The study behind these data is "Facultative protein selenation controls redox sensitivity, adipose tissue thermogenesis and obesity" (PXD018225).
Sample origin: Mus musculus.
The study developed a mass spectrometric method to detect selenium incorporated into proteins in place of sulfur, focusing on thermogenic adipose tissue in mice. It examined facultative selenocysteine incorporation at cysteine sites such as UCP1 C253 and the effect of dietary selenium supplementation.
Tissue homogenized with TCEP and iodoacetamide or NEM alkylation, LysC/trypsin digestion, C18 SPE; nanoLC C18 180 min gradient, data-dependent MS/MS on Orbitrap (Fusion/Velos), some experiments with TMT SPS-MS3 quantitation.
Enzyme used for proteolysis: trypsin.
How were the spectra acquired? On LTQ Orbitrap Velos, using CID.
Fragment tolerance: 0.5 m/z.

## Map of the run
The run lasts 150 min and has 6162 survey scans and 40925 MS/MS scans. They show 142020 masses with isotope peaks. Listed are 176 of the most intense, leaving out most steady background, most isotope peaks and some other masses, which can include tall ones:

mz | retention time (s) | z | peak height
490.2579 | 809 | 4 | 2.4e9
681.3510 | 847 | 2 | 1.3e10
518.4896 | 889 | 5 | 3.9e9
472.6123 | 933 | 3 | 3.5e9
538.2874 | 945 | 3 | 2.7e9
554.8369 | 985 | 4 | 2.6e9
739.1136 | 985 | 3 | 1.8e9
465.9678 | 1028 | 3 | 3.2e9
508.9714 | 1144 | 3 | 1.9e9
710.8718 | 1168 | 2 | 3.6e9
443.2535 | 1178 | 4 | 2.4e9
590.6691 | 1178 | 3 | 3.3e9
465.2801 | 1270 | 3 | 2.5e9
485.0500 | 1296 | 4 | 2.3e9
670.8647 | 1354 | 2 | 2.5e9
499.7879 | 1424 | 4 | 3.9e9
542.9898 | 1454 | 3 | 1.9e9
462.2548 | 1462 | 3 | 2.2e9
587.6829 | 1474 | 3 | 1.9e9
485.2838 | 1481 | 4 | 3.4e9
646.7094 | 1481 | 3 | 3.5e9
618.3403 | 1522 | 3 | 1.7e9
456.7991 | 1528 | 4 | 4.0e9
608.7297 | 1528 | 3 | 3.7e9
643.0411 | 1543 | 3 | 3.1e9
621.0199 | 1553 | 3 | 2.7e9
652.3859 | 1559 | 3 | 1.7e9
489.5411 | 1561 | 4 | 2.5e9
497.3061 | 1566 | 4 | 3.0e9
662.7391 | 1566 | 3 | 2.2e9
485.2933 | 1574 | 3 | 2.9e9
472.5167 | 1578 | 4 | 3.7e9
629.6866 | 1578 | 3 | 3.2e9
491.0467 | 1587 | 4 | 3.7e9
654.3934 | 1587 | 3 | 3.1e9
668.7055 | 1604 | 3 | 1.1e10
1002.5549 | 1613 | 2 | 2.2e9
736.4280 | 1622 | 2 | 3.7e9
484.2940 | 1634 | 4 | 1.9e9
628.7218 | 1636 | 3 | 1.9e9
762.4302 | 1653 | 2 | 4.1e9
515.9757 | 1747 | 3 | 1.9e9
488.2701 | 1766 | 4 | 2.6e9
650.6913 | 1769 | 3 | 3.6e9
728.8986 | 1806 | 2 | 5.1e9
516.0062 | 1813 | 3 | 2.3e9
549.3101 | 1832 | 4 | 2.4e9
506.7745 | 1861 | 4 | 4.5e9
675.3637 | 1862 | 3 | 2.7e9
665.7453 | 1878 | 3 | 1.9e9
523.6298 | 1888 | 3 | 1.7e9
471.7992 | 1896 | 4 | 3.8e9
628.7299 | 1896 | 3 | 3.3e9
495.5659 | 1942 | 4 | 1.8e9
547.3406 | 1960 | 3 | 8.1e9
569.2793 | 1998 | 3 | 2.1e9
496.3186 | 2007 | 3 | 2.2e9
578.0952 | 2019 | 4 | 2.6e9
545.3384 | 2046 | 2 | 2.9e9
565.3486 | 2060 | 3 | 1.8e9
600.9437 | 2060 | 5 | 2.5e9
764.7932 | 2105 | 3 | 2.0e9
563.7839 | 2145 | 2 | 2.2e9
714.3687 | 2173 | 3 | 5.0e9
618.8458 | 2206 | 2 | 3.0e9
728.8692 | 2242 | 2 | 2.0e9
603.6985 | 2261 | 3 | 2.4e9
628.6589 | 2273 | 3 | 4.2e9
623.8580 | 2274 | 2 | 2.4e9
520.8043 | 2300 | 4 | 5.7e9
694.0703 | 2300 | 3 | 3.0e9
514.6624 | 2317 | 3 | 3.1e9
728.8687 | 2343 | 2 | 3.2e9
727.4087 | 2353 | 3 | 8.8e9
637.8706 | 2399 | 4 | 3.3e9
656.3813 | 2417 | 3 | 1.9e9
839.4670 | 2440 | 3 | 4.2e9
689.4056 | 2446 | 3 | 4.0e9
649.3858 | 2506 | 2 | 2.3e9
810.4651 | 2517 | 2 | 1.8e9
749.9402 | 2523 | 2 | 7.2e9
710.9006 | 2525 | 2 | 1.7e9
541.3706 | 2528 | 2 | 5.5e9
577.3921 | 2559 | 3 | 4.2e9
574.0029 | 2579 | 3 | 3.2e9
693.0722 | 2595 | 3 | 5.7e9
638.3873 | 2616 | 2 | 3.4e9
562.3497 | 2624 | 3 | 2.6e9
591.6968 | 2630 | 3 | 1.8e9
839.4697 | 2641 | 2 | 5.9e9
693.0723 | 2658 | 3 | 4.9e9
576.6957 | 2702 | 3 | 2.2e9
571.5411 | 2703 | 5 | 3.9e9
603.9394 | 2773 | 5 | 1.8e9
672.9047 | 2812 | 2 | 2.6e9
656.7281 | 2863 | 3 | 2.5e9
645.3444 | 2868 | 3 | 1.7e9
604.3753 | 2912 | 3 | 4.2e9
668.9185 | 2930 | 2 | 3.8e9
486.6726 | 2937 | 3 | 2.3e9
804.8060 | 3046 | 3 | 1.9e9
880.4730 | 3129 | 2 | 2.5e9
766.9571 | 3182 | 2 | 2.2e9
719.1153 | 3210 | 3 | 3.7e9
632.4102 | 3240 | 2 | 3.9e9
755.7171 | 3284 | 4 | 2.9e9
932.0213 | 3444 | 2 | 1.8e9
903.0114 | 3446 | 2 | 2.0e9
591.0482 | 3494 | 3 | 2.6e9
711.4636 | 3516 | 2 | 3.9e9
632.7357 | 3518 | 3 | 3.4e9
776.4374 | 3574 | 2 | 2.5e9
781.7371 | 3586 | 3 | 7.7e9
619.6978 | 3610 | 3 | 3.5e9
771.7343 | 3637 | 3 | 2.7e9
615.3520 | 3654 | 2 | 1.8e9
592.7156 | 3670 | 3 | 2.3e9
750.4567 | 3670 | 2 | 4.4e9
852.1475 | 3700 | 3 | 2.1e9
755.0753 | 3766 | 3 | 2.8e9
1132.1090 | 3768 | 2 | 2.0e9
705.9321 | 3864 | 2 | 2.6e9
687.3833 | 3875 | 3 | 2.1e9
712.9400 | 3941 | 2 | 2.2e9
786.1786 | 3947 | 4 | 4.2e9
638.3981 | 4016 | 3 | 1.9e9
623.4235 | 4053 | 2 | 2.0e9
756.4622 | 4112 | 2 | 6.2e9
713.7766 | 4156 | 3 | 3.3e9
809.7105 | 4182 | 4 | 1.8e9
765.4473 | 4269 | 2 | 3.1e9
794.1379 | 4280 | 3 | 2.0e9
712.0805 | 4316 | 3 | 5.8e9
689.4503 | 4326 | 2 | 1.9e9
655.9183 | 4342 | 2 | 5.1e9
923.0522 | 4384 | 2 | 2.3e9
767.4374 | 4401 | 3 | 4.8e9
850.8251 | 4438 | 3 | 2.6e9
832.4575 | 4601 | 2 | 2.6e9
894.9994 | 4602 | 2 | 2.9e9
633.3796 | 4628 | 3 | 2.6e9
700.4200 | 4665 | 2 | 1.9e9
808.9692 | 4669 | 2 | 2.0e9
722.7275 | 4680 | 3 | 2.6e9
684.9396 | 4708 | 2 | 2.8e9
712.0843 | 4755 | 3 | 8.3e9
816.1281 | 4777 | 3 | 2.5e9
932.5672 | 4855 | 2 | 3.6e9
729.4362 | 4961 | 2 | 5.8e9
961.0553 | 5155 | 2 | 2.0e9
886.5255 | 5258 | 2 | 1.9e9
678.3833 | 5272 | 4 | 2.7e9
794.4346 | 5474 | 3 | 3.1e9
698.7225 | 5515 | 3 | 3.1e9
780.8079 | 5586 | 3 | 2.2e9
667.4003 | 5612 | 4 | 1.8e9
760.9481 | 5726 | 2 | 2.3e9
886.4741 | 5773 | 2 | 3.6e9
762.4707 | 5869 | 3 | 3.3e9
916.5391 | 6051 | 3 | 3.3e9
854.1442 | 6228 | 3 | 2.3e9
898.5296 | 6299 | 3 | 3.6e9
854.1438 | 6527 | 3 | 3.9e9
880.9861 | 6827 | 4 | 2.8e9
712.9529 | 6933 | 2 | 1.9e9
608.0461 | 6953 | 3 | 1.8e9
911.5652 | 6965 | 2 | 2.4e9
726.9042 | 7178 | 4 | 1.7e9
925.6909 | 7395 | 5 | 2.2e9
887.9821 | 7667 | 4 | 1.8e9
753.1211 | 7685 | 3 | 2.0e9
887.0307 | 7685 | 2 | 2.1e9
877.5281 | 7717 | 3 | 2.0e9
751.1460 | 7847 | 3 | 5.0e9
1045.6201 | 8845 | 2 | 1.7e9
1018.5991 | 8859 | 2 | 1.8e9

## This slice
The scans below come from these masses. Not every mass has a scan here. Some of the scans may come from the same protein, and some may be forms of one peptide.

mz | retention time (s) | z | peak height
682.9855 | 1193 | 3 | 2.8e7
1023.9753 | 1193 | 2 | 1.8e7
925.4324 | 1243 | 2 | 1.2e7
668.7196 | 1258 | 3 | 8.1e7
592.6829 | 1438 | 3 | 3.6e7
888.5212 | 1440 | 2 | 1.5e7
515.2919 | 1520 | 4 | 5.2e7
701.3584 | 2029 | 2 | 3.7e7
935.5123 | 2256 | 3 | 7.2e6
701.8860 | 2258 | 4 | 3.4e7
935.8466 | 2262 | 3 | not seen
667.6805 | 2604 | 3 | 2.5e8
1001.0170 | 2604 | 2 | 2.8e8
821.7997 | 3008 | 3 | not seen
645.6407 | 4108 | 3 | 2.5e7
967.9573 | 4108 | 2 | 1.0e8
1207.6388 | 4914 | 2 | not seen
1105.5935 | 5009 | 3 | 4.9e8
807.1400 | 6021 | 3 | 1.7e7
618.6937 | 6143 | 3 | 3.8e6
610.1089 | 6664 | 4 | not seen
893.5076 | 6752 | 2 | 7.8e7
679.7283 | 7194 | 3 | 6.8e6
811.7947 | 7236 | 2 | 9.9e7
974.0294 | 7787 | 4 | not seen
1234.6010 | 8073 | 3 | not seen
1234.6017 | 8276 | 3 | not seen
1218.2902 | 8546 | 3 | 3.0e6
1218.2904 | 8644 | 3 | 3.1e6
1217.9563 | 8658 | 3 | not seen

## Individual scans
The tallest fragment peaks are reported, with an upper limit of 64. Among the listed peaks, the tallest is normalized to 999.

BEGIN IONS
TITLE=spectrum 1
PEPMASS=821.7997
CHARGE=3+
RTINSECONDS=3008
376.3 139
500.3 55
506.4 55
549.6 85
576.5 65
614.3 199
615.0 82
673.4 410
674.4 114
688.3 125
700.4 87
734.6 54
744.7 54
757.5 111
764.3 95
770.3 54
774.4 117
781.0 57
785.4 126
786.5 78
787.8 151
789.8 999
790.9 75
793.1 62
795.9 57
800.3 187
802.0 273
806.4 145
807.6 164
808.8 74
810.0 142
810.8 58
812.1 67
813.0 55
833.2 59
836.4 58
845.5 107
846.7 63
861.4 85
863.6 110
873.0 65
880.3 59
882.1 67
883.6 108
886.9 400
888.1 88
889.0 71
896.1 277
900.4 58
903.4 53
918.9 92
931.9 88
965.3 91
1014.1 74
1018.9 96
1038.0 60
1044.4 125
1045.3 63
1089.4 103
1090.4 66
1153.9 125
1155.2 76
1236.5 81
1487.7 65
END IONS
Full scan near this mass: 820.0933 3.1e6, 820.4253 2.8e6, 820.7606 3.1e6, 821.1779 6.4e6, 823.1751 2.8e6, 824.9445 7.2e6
Candidates: {"[+229.1629]-K[+229.1629]IPTTVEFC[+125.0477]STPAEK[+229.1629]": "confident, 99%"}
What each peak is: 376.3 (y1) | 500.3 (b5++) | 576.5 (y3) | 614.3 (b7++) | 673.4 (y4) | 674.4 (y4 M+1) | 688.3 (b8++) | 700.4 (b2) | 757.5 (y5-NH3) | 774.4 (y5) | 793.1 (b9-H2O++) | 802.0 (b9++) | 836.4 (b10-H2O++) | 845.5 (b10++) | 861.4 (y6) | 886.9 (b11-H2O++) | 896.1 (b11++) | 1044.4 (b14++) | 1089.4 (y7) | 1090.4 (y7 M+1) | 1236.5 (y8)

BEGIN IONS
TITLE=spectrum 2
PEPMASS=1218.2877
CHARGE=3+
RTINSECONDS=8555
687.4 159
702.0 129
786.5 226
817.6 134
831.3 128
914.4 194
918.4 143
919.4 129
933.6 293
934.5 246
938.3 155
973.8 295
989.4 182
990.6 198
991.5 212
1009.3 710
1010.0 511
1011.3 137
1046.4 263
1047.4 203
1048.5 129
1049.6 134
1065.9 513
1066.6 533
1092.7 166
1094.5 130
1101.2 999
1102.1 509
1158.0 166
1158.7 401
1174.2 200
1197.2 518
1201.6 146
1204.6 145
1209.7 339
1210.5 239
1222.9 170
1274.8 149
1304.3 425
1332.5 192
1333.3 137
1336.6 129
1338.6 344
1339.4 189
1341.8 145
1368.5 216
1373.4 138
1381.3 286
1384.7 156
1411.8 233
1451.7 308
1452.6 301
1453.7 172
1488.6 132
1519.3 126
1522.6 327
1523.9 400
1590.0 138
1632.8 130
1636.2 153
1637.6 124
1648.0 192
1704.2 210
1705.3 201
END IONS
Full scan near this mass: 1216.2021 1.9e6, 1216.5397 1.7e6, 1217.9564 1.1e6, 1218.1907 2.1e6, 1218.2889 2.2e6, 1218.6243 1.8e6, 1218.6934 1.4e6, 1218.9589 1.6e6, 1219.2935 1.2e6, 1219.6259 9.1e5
Candidates: {"[+229.1629]-VLGAHILGPGAGEMVN[+0.9840]EAALALEYGASC[+125.0477]EDIAR": "doubtful, 35%", "[+229.1629]-VLGAHILGPGAGEMVNEAALALEYGASC[+125.0477]EDIAR isolated at M+1": "doubtful, 5%"}
Deamidation and a 13C precursor both add about 1 Da.
What each peak is for the leading candidate: 831.3 (y6) | 918.4 (y7) | 933.6 (b7) | 938.3 (b17++) | 989.4 (y8) | 990.6 (b8) | 1009.3 (b19++) | 1011.3 (y18++) | 1046.4 (y9) | 1047.4 (y9 M+1) | 1065.9 (b20++) | 1092.7 (b21-H2O++) | 1209.7 (y10) | 1210.5 (y10 M+1) | 1222.9 (b23++) | 1304.3 (b24++) | 1338.6 (y11) | 1339.4 (y11 M+1) | 1368.5 (b26++) | 1411.8 (b27++) | 1451.7 (y12) | 1452.6 (y12 M+1) | 1522.6 (y13) | 1648.0 (b30++)

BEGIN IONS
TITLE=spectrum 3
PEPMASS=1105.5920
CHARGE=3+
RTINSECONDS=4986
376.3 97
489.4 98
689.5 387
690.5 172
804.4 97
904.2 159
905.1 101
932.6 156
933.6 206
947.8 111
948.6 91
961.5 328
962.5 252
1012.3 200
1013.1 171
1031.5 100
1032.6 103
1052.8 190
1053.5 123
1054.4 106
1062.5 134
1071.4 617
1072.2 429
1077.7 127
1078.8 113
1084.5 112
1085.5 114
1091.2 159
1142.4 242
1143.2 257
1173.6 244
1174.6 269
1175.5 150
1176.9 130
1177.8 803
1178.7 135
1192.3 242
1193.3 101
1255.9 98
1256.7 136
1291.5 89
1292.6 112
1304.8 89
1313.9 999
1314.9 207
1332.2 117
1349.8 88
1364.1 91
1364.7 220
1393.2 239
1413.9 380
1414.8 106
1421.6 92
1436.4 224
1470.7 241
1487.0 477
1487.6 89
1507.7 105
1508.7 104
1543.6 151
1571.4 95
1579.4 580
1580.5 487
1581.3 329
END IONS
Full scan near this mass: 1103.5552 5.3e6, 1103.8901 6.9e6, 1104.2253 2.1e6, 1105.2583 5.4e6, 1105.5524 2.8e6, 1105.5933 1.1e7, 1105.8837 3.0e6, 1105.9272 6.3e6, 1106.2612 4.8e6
Candidates: {"[+229.1629]-ITSGPFEPDLYK[+229.1629]SEMEVQ[+0.9840]DAELK[+229.1629]": "doubtful, 30%"}
What each peak is: 376.3 (y1) | 489.4 (y2) | 689.5 (y4) | 690.5 (y4 M+1) | 804.4 (y5) | 904.2 (b12++) | 933.6 (y6 or y12++) | 947.8 (b13++) | 961.5 (b7) | 962.5 (b7 M+1) | 1012.3 (b14++) | 1032.6 (y7) | 1071.4 (y14++) | 1077.7 (b15++) | 1142.4 (b16++) | 1173.6 (b9) | 1177.8 (y16++) | 1292.6 (y9) | 1304.8 (b19-H2O++) | 1313.9 (b19++) | 1364.1 (y19++) | 1393.2 (y20++) | 1413.9 (b21++) | 1421.6 (y10) | 1436.4 (y21++) | 1487.0 (y22++)

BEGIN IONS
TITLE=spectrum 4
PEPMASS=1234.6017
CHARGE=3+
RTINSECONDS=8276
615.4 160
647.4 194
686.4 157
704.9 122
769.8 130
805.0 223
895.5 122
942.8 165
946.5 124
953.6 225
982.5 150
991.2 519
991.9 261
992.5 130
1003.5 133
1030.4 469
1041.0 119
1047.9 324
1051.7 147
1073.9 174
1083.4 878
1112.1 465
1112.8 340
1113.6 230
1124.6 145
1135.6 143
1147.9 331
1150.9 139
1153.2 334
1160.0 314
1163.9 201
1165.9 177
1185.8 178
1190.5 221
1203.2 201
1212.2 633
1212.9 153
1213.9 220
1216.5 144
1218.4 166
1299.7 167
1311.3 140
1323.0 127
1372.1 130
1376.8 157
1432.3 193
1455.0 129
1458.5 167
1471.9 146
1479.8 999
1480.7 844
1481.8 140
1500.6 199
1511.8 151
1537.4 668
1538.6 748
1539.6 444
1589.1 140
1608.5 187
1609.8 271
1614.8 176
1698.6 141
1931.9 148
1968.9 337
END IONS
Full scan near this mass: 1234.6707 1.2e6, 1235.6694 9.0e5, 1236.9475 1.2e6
Candidates: {"[+229.1629]-YTIVVSATASDAAPLQYLAPYSGC[+125.0477]SM[+15.9949]GEYFR": "tentative, 60%"}
What each peak is: 805.0 (y13++) | 942.8 (y15++) | 991.2 (b17++) | 1047.9 (b18++) | 1083.4 (b19++) | 1112.1 (y18++) | 1135.6 (b9) | 1147.9 (y19++) | 1190.5 (y9) | 1479.8 (b13) | 1480.7 (b13 M+1) | 1537.4 (y12) | 1538.6 (y12 M+1) | 1608.5 (y13)

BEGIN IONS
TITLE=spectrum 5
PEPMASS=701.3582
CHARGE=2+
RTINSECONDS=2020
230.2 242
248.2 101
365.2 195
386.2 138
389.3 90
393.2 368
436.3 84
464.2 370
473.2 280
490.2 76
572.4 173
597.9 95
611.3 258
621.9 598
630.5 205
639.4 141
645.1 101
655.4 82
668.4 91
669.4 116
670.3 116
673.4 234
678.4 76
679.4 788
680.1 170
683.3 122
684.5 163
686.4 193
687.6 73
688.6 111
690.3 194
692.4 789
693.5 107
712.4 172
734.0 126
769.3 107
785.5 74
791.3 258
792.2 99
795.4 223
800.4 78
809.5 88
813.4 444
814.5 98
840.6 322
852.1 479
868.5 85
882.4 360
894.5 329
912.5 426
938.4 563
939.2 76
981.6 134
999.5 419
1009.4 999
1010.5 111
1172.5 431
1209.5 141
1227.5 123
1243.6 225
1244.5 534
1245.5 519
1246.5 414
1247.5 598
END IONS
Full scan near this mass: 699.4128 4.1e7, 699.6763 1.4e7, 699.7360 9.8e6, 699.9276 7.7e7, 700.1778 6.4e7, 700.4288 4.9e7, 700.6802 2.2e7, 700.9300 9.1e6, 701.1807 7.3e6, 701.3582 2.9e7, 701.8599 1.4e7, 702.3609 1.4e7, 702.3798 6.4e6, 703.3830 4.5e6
Candidates: {"[+229.1629]-YAFTTVSC[+125.0477]R": "confident, 99%"}
What each peak is: 365.2 (a1) | 386.2 (y2-NH3) | 393.2 (b1) | 436.3 (a2) | 464.2 (b2) | 473.2 (y3-NH3) | 490.2 (y3) | 611.3 (b3) | 690.3 (y5) | 692.4 (prec-H2O++) | 712.4 (b4) | 785.5 (a5) | 791.3 (y6) | 792.2 (y6 M+1) | 795.4 (b5-H2O) | 813.4 (b5) | 814.5 (b5 M+1) | 894.5 (b6-H2O) | 912.5 (b6) | 938.4 (y7) | 939.2 (y7 M+1) | 981.6 (b7-H2O) | 999.5 (b7) | 1009.4 (y8) | 1010.5 (y8 M+1) | 1209.5 (b8-H2O) | 1227.5 (b8)

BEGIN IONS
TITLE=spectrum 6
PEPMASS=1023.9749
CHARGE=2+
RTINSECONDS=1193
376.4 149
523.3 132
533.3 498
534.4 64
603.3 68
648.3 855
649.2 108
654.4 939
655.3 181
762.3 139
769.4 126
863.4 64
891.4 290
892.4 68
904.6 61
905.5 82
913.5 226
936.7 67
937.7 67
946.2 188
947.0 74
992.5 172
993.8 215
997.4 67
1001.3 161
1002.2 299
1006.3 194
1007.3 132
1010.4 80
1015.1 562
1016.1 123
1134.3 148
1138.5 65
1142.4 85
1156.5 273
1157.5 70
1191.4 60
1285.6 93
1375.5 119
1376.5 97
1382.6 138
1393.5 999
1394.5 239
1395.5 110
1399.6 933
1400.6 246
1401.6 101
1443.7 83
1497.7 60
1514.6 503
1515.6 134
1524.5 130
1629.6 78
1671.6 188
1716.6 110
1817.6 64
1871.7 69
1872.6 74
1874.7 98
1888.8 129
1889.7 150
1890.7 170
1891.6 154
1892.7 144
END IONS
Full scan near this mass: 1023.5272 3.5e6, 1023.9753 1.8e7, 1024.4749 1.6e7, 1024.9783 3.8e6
Candidates: {"[+229.1629]-TSDDNEENGSDMFK[+229.1629]": "confident, 99%"}
What each peak is: 376.4 (y1) | 523.3 (y2) | 533.3 (b3) | 534.4 (b3 M+1) | 648.3 (b4) | 649.2 (b4 M+1) | 654.4 (y3) | 655.3 (y3 M+1) | 762.3 (b5) | 769.4 (y4) | 863.4 (a6) | 891.4 (b6) | 892.4 (b6 M+1) | 913.5 (y6) | 1010.4 (y7-NH3) | 1015.1 (prec-H2O++) | 1134.3 (b8) | 1138.5 (y8-H2O) | 1156.5 (y8) | 1157.5 (y8 M+1) | 1191.4 (b9) | 1285.6 (y9) | 1375.5 (b11-H2O) | 1382.6 (y10-NH3) | 1393.5 (b11) | 1394.5 (b11 M+1) | 1399.6 (y10) | 1400.6 (y10 M+1) | 1497.7 (y11-NH3) | 1514.6 (y11) | 1515.6 (y11 M+1) | 1524.5 (b12) | 1629.6 (y12) | 1671.6 (b13) | 1716.6 (y13)

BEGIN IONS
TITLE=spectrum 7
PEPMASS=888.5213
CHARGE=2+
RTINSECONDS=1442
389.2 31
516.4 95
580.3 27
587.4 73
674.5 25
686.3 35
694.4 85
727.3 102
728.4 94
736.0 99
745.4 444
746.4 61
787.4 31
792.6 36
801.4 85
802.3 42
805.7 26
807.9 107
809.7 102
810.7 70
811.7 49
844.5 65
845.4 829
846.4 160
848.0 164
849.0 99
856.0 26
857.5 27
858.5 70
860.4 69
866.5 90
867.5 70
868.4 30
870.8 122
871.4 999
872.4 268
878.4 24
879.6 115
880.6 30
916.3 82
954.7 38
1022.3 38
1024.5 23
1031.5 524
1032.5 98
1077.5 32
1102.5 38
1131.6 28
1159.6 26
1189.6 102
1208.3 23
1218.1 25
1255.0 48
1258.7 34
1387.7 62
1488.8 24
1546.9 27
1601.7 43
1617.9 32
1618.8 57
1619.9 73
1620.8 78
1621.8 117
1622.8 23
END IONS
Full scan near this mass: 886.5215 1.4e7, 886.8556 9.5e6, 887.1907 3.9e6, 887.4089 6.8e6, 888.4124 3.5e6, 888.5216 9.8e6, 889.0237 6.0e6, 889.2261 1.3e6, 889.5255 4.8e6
Candidates: {"[+229.1629]-K[+229.1629]SLEDQVETLR": "confident, 99%"}
What each peak is: 389.2 (y3) | 516.4 (b5++) | 587.4 (b1) | 674.5 (b2) | 694.4 (b8++) | 727.3 (y6-H2O) | 736.0 (b9-H2O++) | 745.4 (y6) | 746.4 (y6 M+1) | 787.4 (b3) | 801.4 (b10++) | 860.4 (y7) | 879.6 (prec-H2O++) | 1031.5 (b5) | 1032.5 (b5 M+1) | 1102.5 (y9) | 1131.6 (a6) | 1159.6 (b6) | 1189.6 (y10) | 1258.7 (b7) | 1387.7 (b8) | 1488.8 (b9) | 1601.7 (b10)

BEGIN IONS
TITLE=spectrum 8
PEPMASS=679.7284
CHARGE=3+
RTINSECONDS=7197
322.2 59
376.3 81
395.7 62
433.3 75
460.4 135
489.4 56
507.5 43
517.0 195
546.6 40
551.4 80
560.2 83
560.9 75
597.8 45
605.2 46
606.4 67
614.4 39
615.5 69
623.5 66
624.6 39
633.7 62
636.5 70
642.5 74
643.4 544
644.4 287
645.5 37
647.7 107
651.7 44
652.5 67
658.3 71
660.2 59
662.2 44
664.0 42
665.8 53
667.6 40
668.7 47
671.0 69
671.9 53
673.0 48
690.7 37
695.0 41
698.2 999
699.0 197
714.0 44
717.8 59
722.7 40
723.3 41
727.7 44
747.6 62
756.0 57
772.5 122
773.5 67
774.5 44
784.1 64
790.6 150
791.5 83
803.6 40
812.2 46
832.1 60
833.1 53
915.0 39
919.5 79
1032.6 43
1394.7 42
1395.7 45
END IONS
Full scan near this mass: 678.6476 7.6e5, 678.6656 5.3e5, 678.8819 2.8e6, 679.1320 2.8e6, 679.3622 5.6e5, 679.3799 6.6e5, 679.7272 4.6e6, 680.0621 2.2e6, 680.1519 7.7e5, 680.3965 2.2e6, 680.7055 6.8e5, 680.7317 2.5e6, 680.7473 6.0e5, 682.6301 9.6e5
Candidates: {"[+229.1629]-TNPMVFLSQFPLGK[+229.1629]": "confident, 99%"}
What each peak is: 376.3 (y1) | 433.3 (y2) | 517.0 (b7++) | 546.6 (y3) | 560.2 (y8++ or b8++) | 643.4 (y4) | 644.4 (y4 M+1) | 698.2 (b10++) | 772.5 (b5) | 790.6 (y5) | 791.5 (y5 M+1) | 919.5 (b6) | 1032.6 (b7) | 1394.7 (b10) | 1395.7 (b10 M+1)

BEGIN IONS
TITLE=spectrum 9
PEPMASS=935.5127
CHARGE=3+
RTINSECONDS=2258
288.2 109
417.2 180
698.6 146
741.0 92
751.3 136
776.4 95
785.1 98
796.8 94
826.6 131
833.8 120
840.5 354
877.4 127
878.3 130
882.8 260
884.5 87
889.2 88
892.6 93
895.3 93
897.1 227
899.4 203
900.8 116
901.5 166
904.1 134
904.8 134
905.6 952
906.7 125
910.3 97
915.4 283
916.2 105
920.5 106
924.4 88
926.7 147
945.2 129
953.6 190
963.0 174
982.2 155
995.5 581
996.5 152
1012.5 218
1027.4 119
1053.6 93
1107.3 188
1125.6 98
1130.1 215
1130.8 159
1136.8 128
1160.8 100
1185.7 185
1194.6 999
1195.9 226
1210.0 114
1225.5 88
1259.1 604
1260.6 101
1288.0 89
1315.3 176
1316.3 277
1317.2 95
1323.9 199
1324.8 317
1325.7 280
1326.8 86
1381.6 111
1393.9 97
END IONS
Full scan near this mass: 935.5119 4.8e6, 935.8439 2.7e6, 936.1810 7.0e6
Candidates: {"[+229.1629]-RVHEEDK[+229.1629]AGAQLIGFYDEIR": "confident, 99%"}
What each peak is: 288.2 (y2) | 417.2 (y3) | 741.0 (b9++) | 776.4 (b10++) | 840.5 (b11++) | 899.4 (y7) | 905.6 (y14++) | 953.6 (b13++) | 963.0 (y15++) | 982.2 (b14++) | 995.5 (b6) | 996.5 (b6 M+1) | 1012.5 (y8) | 1027.4 (y16++) | 1125.6 (y9) | 1160.8 (y18++) | 1185.7 (b17-H2O++) | 1194.6 (b17++) | 1210.0 (y19++) | 1259.1 (b18++) | 1324.8 (y11 or a7) | 1381.6 (y12)

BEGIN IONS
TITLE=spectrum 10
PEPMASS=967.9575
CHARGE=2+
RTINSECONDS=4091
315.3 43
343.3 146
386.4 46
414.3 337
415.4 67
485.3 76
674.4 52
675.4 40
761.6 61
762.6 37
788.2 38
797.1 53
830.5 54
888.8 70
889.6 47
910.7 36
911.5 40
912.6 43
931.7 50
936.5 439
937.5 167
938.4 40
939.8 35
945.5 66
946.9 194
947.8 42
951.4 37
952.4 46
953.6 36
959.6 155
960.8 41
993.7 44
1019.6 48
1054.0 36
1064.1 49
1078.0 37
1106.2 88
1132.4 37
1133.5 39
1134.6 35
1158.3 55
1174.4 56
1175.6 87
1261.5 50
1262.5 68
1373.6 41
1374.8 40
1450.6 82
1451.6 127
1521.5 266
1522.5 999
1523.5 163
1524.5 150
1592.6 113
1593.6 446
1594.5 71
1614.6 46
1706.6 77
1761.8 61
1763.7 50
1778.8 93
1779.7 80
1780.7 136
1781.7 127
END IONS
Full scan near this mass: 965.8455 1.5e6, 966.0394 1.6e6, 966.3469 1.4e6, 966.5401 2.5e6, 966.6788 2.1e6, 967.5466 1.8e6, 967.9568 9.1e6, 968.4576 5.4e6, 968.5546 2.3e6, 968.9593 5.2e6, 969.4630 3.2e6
Candidates: {"[+229.1629]-LAPYSGC[+125.0477]SMGEYFR": "confident, 99%"}
What each peak is: 315.3 (a1) | 343.3 (b1) | 386.4 (a2) | 414.3 (b2) | 415.4 (b2 M+1) | 485.3 (y3) | 674.4 (b4) | 797.1 (y13++) | 1133.5 (b8) | 1134.6 (b8 M+1) | 1174.4 (y9) | 1261.5 (y10) | 1450.6 (b11) | 1521.5 (y12) | 1592.6 (y13)

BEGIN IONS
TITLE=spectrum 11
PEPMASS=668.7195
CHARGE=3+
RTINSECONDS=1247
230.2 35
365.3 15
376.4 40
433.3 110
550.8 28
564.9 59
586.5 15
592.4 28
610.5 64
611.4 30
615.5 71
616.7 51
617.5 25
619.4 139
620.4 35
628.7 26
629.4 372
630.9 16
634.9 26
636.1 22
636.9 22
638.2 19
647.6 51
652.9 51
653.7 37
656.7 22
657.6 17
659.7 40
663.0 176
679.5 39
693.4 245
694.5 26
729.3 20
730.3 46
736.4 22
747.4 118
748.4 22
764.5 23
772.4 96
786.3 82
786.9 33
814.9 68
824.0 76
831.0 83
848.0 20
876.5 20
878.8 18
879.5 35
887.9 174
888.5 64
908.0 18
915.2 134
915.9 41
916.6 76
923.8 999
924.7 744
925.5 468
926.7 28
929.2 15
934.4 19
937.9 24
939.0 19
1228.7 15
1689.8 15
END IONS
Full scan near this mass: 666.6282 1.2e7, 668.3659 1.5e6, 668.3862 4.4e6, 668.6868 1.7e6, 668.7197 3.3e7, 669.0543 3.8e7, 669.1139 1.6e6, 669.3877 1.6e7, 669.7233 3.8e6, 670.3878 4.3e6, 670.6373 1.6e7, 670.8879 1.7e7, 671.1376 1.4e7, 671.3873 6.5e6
Candidates: not identified

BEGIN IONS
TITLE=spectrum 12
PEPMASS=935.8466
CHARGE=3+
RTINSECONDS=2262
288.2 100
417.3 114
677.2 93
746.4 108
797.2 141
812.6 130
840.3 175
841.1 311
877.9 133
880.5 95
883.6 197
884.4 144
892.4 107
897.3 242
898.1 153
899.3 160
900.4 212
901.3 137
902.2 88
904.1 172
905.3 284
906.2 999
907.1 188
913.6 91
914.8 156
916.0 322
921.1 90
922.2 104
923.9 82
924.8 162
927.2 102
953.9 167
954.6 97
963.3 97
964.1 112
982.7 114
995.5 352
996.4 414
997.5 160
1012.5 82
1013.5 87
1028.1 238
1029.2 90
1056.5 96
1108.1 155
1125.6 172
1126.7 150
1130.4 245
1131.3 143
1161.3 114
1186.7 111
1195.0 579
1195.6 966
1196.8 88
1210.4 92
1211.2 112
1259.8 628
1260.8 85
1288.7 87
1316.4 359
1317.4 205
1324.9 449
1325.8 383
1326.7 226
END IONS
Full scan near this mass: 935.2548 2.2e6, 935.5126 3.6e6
Against scan 9, this peptide measures about 1.00 Da heavier. Recurring here: that scan's b6, b13++, b17++, y2, y3, y7, y8 and y9.
Candidates: {"[+229.1629]-RVHEEDK[+229.1629]AGAQ[+0.9840]LIGFYDEIR": "tentative, 55%", "[+229.1629]-RVHEEDK[+229.1629]AGAQLIGFYDEIR isolated at M+1": "doubtful, 35%"}
Deamidation and a 13C precursor both add about 1 Da.
What each peak is for the leading candidate: 288.2 (y2) | 417.3 (y3) | 677.2 (b7++) | 841.1 (b11++) | 880.5 (b5) | 899.3 (y7) | 906.2 (y14++) | 953.9 (b13++) | 982.7 (b14++) | 995.5 (b6) | 1012.5 (y8) | 1028.1 (y16++) | 1056.5 (b15++) | 1125.6 (y9) | 1126.7 (y9 M+1) | 1161.3 (y18++) | 1195.0 (b17++) | 1259.8 (b18++) | 1316.4 (b19++)

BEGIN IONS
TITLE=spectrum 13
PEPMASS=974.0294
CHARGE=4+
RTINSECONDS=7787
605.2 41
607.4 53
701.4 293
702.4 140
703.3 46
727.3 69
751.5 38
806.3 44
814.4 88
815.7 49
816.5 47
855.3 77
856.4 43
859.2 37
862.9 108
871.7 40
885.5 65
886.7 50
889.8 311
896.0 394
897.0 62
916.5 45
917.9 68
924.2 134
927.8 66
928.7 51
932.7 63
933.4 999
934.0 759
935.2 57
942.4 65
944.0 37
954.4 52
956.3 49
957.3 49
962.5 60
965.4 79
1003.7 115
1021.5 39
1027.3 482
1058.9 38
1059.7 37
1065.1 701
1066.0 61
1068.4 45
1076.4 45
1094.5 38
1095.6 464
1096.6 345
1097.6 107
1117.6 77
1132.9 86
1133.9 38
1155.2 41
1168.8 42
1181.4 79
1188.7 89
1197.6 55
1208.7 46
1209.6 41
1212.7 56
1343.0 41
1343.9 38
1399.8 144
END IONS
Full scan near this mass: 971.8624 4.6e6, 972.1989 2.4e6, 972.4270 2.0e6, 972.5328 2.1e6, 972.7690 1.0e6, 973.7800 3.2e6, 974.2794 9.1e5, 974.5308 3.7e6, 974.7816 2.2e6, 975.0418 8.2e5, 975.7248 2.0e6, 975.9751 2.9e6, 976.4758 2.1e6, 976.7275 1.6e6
Candidates: unknown

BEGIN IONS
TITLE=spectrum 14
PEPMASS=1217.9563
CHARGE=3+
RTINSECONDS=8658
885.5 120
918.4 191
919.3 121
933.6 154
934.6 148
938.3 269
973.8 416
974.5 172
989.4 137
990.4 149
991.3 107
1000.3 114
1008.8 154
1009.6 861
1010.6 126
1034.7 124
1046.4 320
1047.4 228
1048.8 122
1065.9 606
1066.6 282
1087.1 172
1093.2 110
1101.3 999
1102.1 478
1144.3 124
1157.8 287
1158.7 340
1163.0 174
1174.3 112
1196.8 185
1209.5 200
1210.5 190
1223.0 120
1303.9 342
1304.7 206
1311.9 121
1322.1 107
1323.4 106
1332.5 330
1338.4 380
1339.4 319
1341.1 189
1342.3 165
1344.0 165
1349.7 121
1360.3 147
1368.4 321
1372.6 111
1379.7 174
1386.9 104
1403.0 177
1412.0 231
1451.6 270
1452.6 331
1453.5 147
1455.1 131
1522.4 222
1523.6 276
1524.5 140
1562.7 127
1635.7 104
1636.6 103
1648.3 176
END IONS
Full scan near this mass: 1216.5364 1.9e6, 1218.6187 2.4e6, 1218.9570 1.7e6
Candidates: {"[+229.1629]-VLGAHILGPGAGEMVNEAALALEYGASC[+125.0477]EDIAR": "fairly confident, 90%"}
What each peak is: 918.4 (y7) | 919.3 (y7 M+1) | 933.6 (b7) | 973.8 (b18++) | 989.4 (y8) | 1046.4 (y9) | 1047.4 (y9 M+1) | 1065.9 (b20++) | 1101.3 (b21++) | 1157.8 (b22++) | 1209.5 (y10) | 1210.5 (y10 M+1) | 1303.9 (b24++) | 1332.5 (b25++) | 1338.4 (y11) | 1339.4 (y11 M+1) | 1360.3 (y26++) | 1451.6 (y12) | 1635.7 (y14) | 1636.6 (y14 M+1)

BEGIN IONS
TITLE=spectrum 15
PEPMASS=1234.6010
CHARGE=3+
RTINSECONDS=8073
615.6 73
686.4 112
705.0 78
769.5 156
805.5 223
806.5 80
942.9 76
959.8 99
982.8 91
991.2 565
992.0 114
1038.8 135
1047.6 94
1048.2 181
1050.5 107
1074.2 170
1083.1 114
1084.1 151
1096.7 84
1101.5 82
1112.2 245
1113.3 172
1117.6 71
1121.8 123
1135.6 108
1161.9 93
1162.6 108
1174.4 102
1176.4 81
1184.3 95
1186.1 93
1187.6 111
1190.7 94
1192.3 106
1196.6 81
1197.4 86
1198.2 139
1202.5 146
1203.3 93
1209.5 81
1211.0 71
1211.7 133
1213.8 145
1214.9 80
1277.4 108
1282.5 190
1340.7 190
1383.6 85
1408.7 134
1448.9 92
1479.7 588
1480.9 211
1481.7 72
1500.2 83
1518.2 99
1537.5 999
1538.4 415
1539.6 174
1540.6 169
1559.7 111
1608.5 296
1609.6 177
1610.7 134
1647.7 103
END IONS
Candidates: {"[+229.1629]-YTIVVSATASDAAPLQYLAPYSGC[+125.0477]SM[+15.9949]GEYFR": "fairly confident, 90%"}
What each peak is: 705.0 (b12++) | 769.5 (y12++) | 805.5 (b5) | 806.5 (b5 M+1) | 942.9 (y15++) | 991.2 (b17++) | 1047.6 (b18++) | 1074.2 (b19-H2O++) | 1083.1 (b19++) | 1112.2 (y18++) | 1117.6 (b9-H2O) | 1135.6 (b9) | 1277.4 (y10) | 1408.7 (b12) | 1448.9 (y26++) | 1479.7 (b13) | 1480.9 (b13 M+1) | 1537.5 (y12) | 1538.4 (y12 M+1) | 1608.5 (y13) | 1609.6 (y13 M+1)

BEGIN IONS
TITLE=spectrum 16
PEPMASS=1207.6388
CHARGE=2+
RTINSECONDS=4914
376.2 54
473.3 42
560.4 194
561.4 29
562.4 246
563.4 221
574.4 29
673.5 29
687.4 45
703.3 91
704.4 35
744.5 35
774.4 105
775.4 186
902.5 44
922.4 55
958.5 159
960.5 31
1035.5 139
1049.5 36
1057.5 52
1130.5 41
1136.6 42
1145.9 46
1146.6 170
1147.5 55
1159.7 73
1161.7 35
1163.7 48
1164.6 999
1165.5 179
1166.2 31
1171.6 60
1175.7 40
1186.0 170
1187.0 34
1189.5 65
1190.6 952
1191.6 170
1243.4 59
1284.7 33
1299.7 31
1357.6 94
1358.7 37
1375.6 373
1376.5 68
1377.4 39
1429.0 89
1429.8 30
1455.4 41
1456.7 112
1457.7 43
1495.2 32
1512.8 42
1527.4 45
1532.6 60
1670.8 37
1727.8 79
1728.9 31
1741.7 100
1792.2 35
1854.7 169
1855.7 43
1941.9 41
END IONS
Candidates: {"[+229.1629]-NETLGGTC[+125.0477]LNVGC[+125.0477]IPSK[+229.1629]": "fairly confident, 90%"}
What each peak is: 376.2 (y1) | 473.3 (b2) | 560.4 (y3) | 561.4 (y3 M+1) | 673.5 (y4) | 687.4 (b4) | 744.5 (b5) | 902.5 (b7) | 958.5 (y6) | 1057.5 (y7) | 1130.5 (b8) | 1171.6 (y8) | 1243.4 (b9) | 1284.7 (y9) | 1357.6 (b10) | 1358.7 (b10 M+1) | 1456.7 (b11) | 1457.7 (b11 M+1) | 1512.8 (y10) | 1670.8 (y12) | 1727.8 (y13) | 1728.9 (y13 M+1) | 1741.7 (b13) | 1854.7 (b14) | 1855.7 (b14 M+1) | 1941.9 (y15)

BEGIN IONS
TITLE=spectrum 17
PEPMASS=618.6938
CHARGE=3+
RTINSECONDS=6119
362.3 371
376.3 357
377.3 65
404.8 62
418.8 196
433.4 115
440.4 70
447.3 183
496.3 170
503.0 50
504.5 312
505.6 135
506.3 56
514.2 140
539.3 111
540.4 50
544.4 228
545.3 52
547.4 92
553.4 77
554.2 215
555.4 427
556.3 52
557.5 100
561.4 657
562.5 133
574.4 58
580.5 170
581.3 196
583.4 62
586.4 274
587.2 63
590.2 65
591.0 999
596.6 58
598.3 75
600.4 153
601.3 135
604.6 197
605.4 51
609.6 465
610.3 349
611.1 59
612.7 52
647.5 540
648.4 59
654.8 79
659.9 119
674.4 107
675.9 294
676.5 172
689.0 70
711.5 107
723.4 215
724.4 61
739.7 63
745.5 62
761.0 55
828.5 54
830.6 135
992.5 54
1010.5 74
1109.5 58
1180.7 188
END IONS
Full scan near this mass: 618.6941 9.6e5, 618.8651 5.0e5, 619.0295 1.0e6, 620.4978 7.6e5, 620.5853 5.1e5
Candidates: {"[+229.1629]-LYC[+125.0477]IYVAIGQK[+229.1629]": "confident, 99%"}
What each peak is: 376.3 (y1) | 377.3 (y1 M+1) | 504.5 (y2 or y7++) | 544.4 (y3-NH3) | 545.3 (y3-NH3 M+1) | 555.4 (b6++) | 561.4 (y3) | 562.5 (y3 M+1) | 591.0 (b7++) | 647.5 (b8++) | 674.4 (y4) | 675.9 (b9++) | 745.5 (y5) | 992.5 (b5-H2O) | 1010.5 (b5) | 1109.5 (b6) | 1180.7 (b7)

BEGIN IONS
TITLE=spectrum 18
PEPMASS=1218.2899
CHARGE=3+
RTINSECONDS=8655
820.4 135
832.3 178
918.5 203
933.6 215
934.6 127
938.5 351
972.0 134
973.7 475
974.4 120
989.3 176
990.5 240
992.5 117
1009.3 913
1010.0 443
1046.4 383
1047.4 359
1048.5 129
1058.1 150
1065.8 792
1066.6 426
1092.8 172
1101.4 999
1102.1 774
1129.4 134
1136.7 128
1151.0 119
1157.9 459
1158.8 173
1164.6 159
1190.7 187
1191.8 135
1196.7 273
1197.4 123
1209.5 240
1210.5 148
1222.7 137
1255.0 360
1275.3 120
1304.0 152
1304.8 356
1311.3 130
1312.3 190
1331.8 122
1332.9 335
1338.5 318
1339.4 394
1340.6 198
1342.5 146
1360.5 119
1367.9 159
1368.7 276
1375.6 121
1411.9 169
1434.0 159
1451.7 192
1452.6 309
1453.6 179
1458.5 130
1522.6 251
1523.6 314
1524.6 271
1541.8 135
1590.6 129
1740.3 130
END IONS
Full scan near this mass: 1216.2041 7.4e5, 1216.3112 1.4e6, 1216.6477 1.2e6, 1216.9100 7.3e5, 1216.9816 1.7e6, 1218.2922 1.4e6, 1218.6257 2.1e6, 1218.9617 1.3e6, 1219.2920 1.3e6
Candidates: {"[+229.1629]-VLGAHILGPGAGEMVNEAALALEYGASC[+125.0477]EDIAR isolated at M+1": "leaning, 75%", "[+229.1629]-VLGAHILGPGAGEMVN[+0.9840]EAALALEYGASC[+125.0477]EDIAR": "doubtful, 10%"}
Deamidation and a 13C precursor both add about 1 Da.
What each peak is for the leading candidate: 820.4 (b6) | 918.5 (y7) | 933.6 (b7) | 934.6 (b7 M+1) | 938.5 (b17++) | 973.7 (b18++) | 989.3 (y8) | 990.5 (b8) | 1009.3 (b19++) | 1046.4 (y9) | 1065.8 (b20++) | 1101.4 (b21++) | 1157.9 (b22++) | 1190.7 (y21++) | 1209.5 (y10) | 1210.5 (y10 M+1) | 1255.0 (y23++) | 1304.0 (b24++) | 1331.8 (y25++) | 1338.5 (y11) | 1367.9 (b26++) | 1451.7 (y12) | 1522.6 (y13) | 1541.8 (y29++)

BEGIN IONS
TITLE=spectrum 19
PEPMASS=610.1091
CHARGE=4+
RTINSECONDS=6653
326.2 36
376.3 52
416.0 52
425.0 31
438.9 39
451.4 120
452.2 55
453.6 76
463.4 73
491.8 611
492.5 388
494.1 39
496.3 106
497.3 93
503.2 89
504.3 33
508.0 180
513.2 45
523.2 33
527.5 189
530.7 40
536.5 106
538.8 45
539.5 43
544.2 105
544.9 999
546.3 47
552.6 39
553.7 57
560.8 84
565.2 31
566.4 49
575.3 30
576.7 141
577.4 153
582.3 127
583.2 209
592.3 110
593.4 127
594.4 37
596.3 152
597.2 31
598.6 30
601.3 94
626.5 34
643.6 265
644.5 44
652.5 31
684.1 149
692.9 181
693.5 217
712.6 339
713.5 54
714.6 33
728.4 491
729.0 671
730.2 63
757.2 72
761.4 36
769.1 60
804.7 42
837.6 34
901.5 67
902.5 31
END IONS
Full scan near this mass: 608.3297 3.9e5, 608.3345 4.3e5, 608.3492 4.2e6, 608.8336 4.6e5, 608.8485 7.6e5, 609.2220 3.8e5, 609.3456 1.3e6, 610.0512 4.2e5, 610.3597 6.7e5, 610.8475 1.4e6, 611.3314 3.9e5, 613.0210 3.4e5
Candidates: {"[+229.1629]-IPNIYAIGDVVAGPMLAHK[+229.1629]": "confident, 99%"}
What each peak is: 376.3 (y1) | 491.8 (y7++) | 496.3 (y2-NH3) | 527.5 (y8++) | 536.5 (b8++ or b3-H2O) | 576.7 (y9++) | 626.5 (y10++) | 643.6 (b10++) | 684.1 (y11++ or b11-H2O++) | 692.9 (b11++) | 712.6 (y12++) | 728.4 (b12++) | 769.1 (y13++) | 804.7 (y14++) | 901.5 (b6) | 902.5 (b6 M+1)

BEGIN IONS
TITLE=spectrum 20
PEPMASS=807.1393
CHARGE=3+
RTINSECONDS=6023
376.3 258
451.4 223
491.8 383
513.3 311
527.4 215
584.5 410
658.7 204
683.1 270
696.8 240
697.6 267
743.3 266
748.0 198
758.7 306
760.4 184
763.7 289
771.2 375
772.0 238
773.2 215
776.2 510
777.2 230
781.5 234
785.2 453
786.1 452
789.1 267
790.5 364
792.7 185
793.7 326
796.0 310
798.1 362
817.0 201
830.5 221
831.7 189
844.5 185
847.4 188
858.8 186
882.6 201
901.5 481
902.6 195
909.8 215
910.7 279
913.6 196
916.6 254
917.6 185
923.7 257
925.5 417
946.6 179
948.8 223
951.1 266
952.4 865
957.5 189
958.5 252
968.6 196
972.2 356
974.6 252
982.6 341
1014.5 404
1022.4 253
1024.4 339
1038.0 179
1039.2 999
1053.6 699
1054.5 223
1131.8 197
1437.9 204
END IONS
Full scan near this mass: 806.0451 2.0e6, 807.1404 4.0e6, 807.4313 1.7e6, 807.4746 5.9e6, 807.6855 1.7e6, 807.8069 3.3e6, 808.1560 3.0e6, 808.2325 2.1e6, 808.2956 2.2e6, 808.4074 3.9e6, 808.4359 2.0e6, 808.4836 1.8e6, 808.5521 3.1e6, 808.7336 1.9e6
Against scan 19, the neutral mass is about 18.01 Da lighter. Shared peaks include scan 19's b6, y1 and y7++. Shifted by that mass, divided by the ion's charge: that scan's y13++ to 760.4.
Candidates: {"[+229.1629]-IPNIYAIGD[-18.0106]VVAGPMLAHK[+229.1629]": "fairly confident, 85%"}
What each peak is: 376.3 (y1) | 451.4 (b6++) | 491.8 (y7++) | 513.3 (y2) | 584.5 (y3) | 697.6 (y4) | 748.0 (b13++) | 760.4 (y13++) | 830.5 (b5) | 901.5 (b6) | 902.6 (b6 M+1) | 925.5 (y6) | 982.6 (y7) | 1014.5 (b7) | 1022.4 (b18++) | 1039.2 (y18++) | 1053.6 (y8) | 1054.5 (y8 M+1) | 1437.9 (b12)

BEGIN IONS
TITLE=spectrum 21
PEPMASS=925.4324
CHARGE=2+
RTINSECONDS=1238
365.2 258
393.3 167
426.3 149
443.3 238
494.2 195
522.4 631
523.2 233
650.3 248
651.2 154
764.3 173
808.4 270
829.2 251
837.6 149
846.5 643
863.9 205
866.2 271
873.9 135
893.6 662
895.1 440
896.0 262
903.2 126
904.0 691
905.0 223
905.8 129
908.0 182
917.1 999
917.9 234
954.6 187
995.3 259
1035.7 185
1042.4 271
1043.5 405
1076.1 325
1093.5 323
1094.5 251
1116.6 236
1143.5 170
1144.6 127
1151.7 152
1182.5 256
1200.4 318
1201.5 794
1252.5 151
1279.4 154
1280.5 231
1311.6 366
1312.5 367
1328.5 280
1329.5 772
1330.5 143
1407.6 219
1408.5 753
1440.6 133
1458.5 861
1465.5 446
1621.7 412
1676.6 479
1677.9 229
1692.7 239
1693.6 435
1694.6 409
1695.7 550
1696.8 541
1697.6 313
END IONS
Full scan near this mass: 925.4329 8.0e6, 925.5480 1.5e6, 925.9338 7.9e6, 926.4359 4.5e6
Candidates: {"[+229.1629]-YEQGTGC[+125.0477]WQGPNR": "confident, 99%"}
What each peak is: 365.2 (a1) | 393.3 (b1) | 426.3 (y4-NH3) | 443.3 (y4) | 494.2 (a2) | 522.4 (b2) | 523.2 (b2 M+1) | 650.3 (b3) | 808.4 (b5) | 1042.4 (y8) | 1093.5 (b7) | 1094.5 (b7 M+1) | 1143.5 (y9) | 1144.6 (y9 M+1) | 1182.5 (y10-H2O) | 1200.4 (y10) | 1279.4 (b8) | 1328.5 (y11) | 1407.6 (b9) | 1440.6 (y12-NH3)

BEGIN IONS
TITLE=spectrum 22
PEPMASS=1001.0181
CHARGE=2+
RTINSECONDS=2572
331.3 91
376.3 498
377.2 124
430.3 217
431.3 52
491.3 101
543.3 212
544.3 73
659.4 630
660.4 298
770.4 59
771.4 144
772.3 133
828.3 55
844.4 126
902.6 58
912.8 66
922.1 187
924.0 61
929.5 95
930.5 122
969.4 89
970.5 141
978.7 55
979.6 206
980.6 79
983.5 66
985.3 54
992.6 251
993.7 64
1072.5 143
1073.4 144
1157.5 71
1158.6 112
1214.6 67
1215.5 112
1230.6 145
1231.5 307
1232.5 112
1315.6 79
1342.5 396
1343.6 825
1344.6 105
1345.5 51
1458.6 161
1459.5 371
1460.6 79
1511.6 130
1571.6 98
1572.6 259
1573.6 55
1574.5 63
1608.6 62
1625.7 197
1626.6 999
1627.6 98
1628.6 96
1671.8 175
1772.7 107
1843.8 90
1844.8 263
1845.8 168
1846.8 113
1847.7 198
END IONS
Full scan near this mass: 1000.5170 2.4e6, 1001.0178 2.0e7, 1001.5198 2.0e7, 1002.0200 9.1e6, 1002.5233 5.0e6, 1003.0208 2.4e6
Candidates: {"[+229.1629]-TVLC[+125.0477]GTC[+125.0477]GQPADK[+229.1629]": "confident, 99%"}
What each peak is: 331.3 (b1) | 376.3 (y1) | 377.2 (y1 M+1) | 430.3 (b2) | 431.3 (b2 M+1) | 491.3 (y2) | 543.3 (b3) | 659.4 (y4) | 660.4 (y4 M+1) | 770.4 (y5-NH3) | 771.4 (b4) | 828.3 (b5) | 844.4 (y6) | 929.5 (b6) | 1072.5 (y7) | 1157.5 (b7) | 1214.6 (b8) | 1230.6 (y9) | 1342.5 (b9) | 1458.6 (y10) | 1571.6 (y11) | 1608.6 (b12-NH3) | 1625.7 (b12)

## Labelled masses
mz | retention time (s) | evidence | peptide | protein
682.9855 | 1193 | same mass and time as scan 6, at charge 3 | [+229.1629]-TSDDNEENGSDMFK[+229.1629] | Itih5
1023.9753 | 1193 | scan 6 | [+229.1629]-TSDDNEENGSDMFK[+229.1629] | Itih5
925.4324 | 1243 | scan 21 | [+229.1629]-YEQGTGC[+125.0477]WQGPNR | Prkcsh
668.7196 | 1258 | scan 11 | unknown | -
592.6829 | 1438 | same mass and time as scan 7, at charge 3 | [+229.1629]-K[+229.1629]SLEDQVETLR | Prkcsh
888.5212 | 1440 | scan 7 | [+229.1629]-K[+229.1629]SLEDQVETLR | Prkcsh
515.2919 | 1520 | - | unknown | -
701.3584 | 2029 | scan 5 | [+229.1629]-YAFTTVSC[+125.0477]R | Itih5
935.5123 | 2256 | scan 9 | [+229.1629]-RVHEEDK[+229.1629]AGAQLIGFYDEIR | Itih5
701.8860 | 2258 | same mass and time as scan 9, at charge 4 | [+229.1629]-RVHEEDK[+229.1629]AGAQLIGFYDEIR | Itih5
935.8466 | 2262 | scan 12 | [+229.1629]-RVHEEDK[+229.1629]AGAQ[+0.9840]LIGFYDEIR (uncertain) | Itih5
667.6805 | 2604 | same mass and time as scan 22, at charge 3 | [+229.1629]-TVLC[+125.0477]GTC[+125.0477]GQPADK[+229.1629] | Lmna
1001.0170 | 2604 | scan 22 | [+229.1629]-TVLC[+125.0477]GTC[+125.0477]GQPADK[+229.1629] | Lmna
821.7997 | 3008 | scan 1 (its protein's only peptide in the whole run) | [+229.1629]-K[+229.1629]IPTTVEFC[+125.0477]STPAEK[+229.1629] | Blzf1 (rests on one peptide)
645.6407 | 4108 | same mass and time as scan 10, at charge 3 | [+229.1629]-LAPYSGC[+125.0477]SMGEYFR | Atp5f1a
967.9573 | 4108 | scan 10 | [+229.1629]-LAPYSGC[+125.0477]SMGEYFR | Atp5f1a
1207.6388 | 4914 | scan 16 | [+229.1629]-NETLGGTC[+125.0477]LNVGC[+125.0477]IPSK[+229.1629] | Dld
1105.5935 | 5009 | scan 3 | [+229.1629]-ITSGPFEPDLYK[+229.1629]SEMEVQ[+0.9840]DAELK[+229.1629] (only a guess) | Pa2g4, if the peptide is right
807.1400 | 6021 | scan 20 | [+229.1629]-IPNIYAIGD[-18.0106]VVAGPMLAHK[+229.1629] | Dld
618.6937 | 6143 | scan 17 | [+229.1629]-LYC[+125.0477]IYVAIGQK[+229.1629] | Atp5f1a
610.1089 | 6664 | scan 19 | [+229.1629]-IPNIYAIGDVVAGPMLAHK[+229.1629] | Dld
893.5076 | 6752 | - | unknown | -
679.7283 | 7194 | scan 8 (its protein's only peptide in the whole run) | [+229.1629]-TNPMVFLSQFPLGK[+229.1629] | Haus3 (rests on one peptide)
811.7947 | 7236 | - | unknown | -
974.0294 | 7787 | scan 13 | unknown | -
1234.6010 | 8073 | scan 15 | [+229.1629]-YTIVVSATASDAAPLQYLAPYSGC[+125.0477]SM[+15.9949]GEYFR | Atp5f1a
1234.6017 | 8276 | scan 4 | [+229.1629]-YTIVVSATASDAAPLQYLAPYSGC[+125.0477]SM[+15.9949]GEYFR (uncertain) | Atp5f1a, if the peptide is right
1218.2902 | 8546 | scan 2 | [+229.1629]-VLGAHILGPGAGEMVN[+0.9840]EAALALEYGASC[+125.0477]EDIAR (only a guess) | Dld, if the peptide is right
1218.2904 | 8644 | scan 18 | [+229.1629]-VLGAHILGPGAGEMVNEAALALEYGASC[+125.0477]EDIAR isolated at M+1 (uncertain) | Dld
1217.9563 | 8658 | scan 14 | [+229.1629]-VLGAHILGPGAGEMVNEAALALEYGASC[+125.0477]EDIAR | Dld

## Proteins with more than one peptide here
- Scans 5, 6, 9 and 12: 3 peptides of Inter-alpha-trypsin inhibitor heavy chain H5 (Itih5, Q8BJD1). These scans cover residues 64-72, 129-142 and 460-479 of its 952 residues.
- Scans 7 and 21: 2 peptides of Glucosidase 2 subunit beta (Prkcsh, O08795). These scans cover residues 167-177 and 458-470 of its 521 residues.
- Scans 10, 15 and 17: 3 peptides of ATP synthase F(1) complex subunit alpha, mitochondrial (Atp5f1a, Q03265). These scans cover residues 242-252 and 271-301 of its 553 residues. Scan 4 may belong here too.
- Scans 14, 16, 18, 19 and 20: 3 peptides of Dihydrolipoyl dehydrogenase, mitochondrial (Dld, O08749). These scans cover residues 73-89, 347-365 and 450-482 of its 509 residues. Scan 2 may belong here too.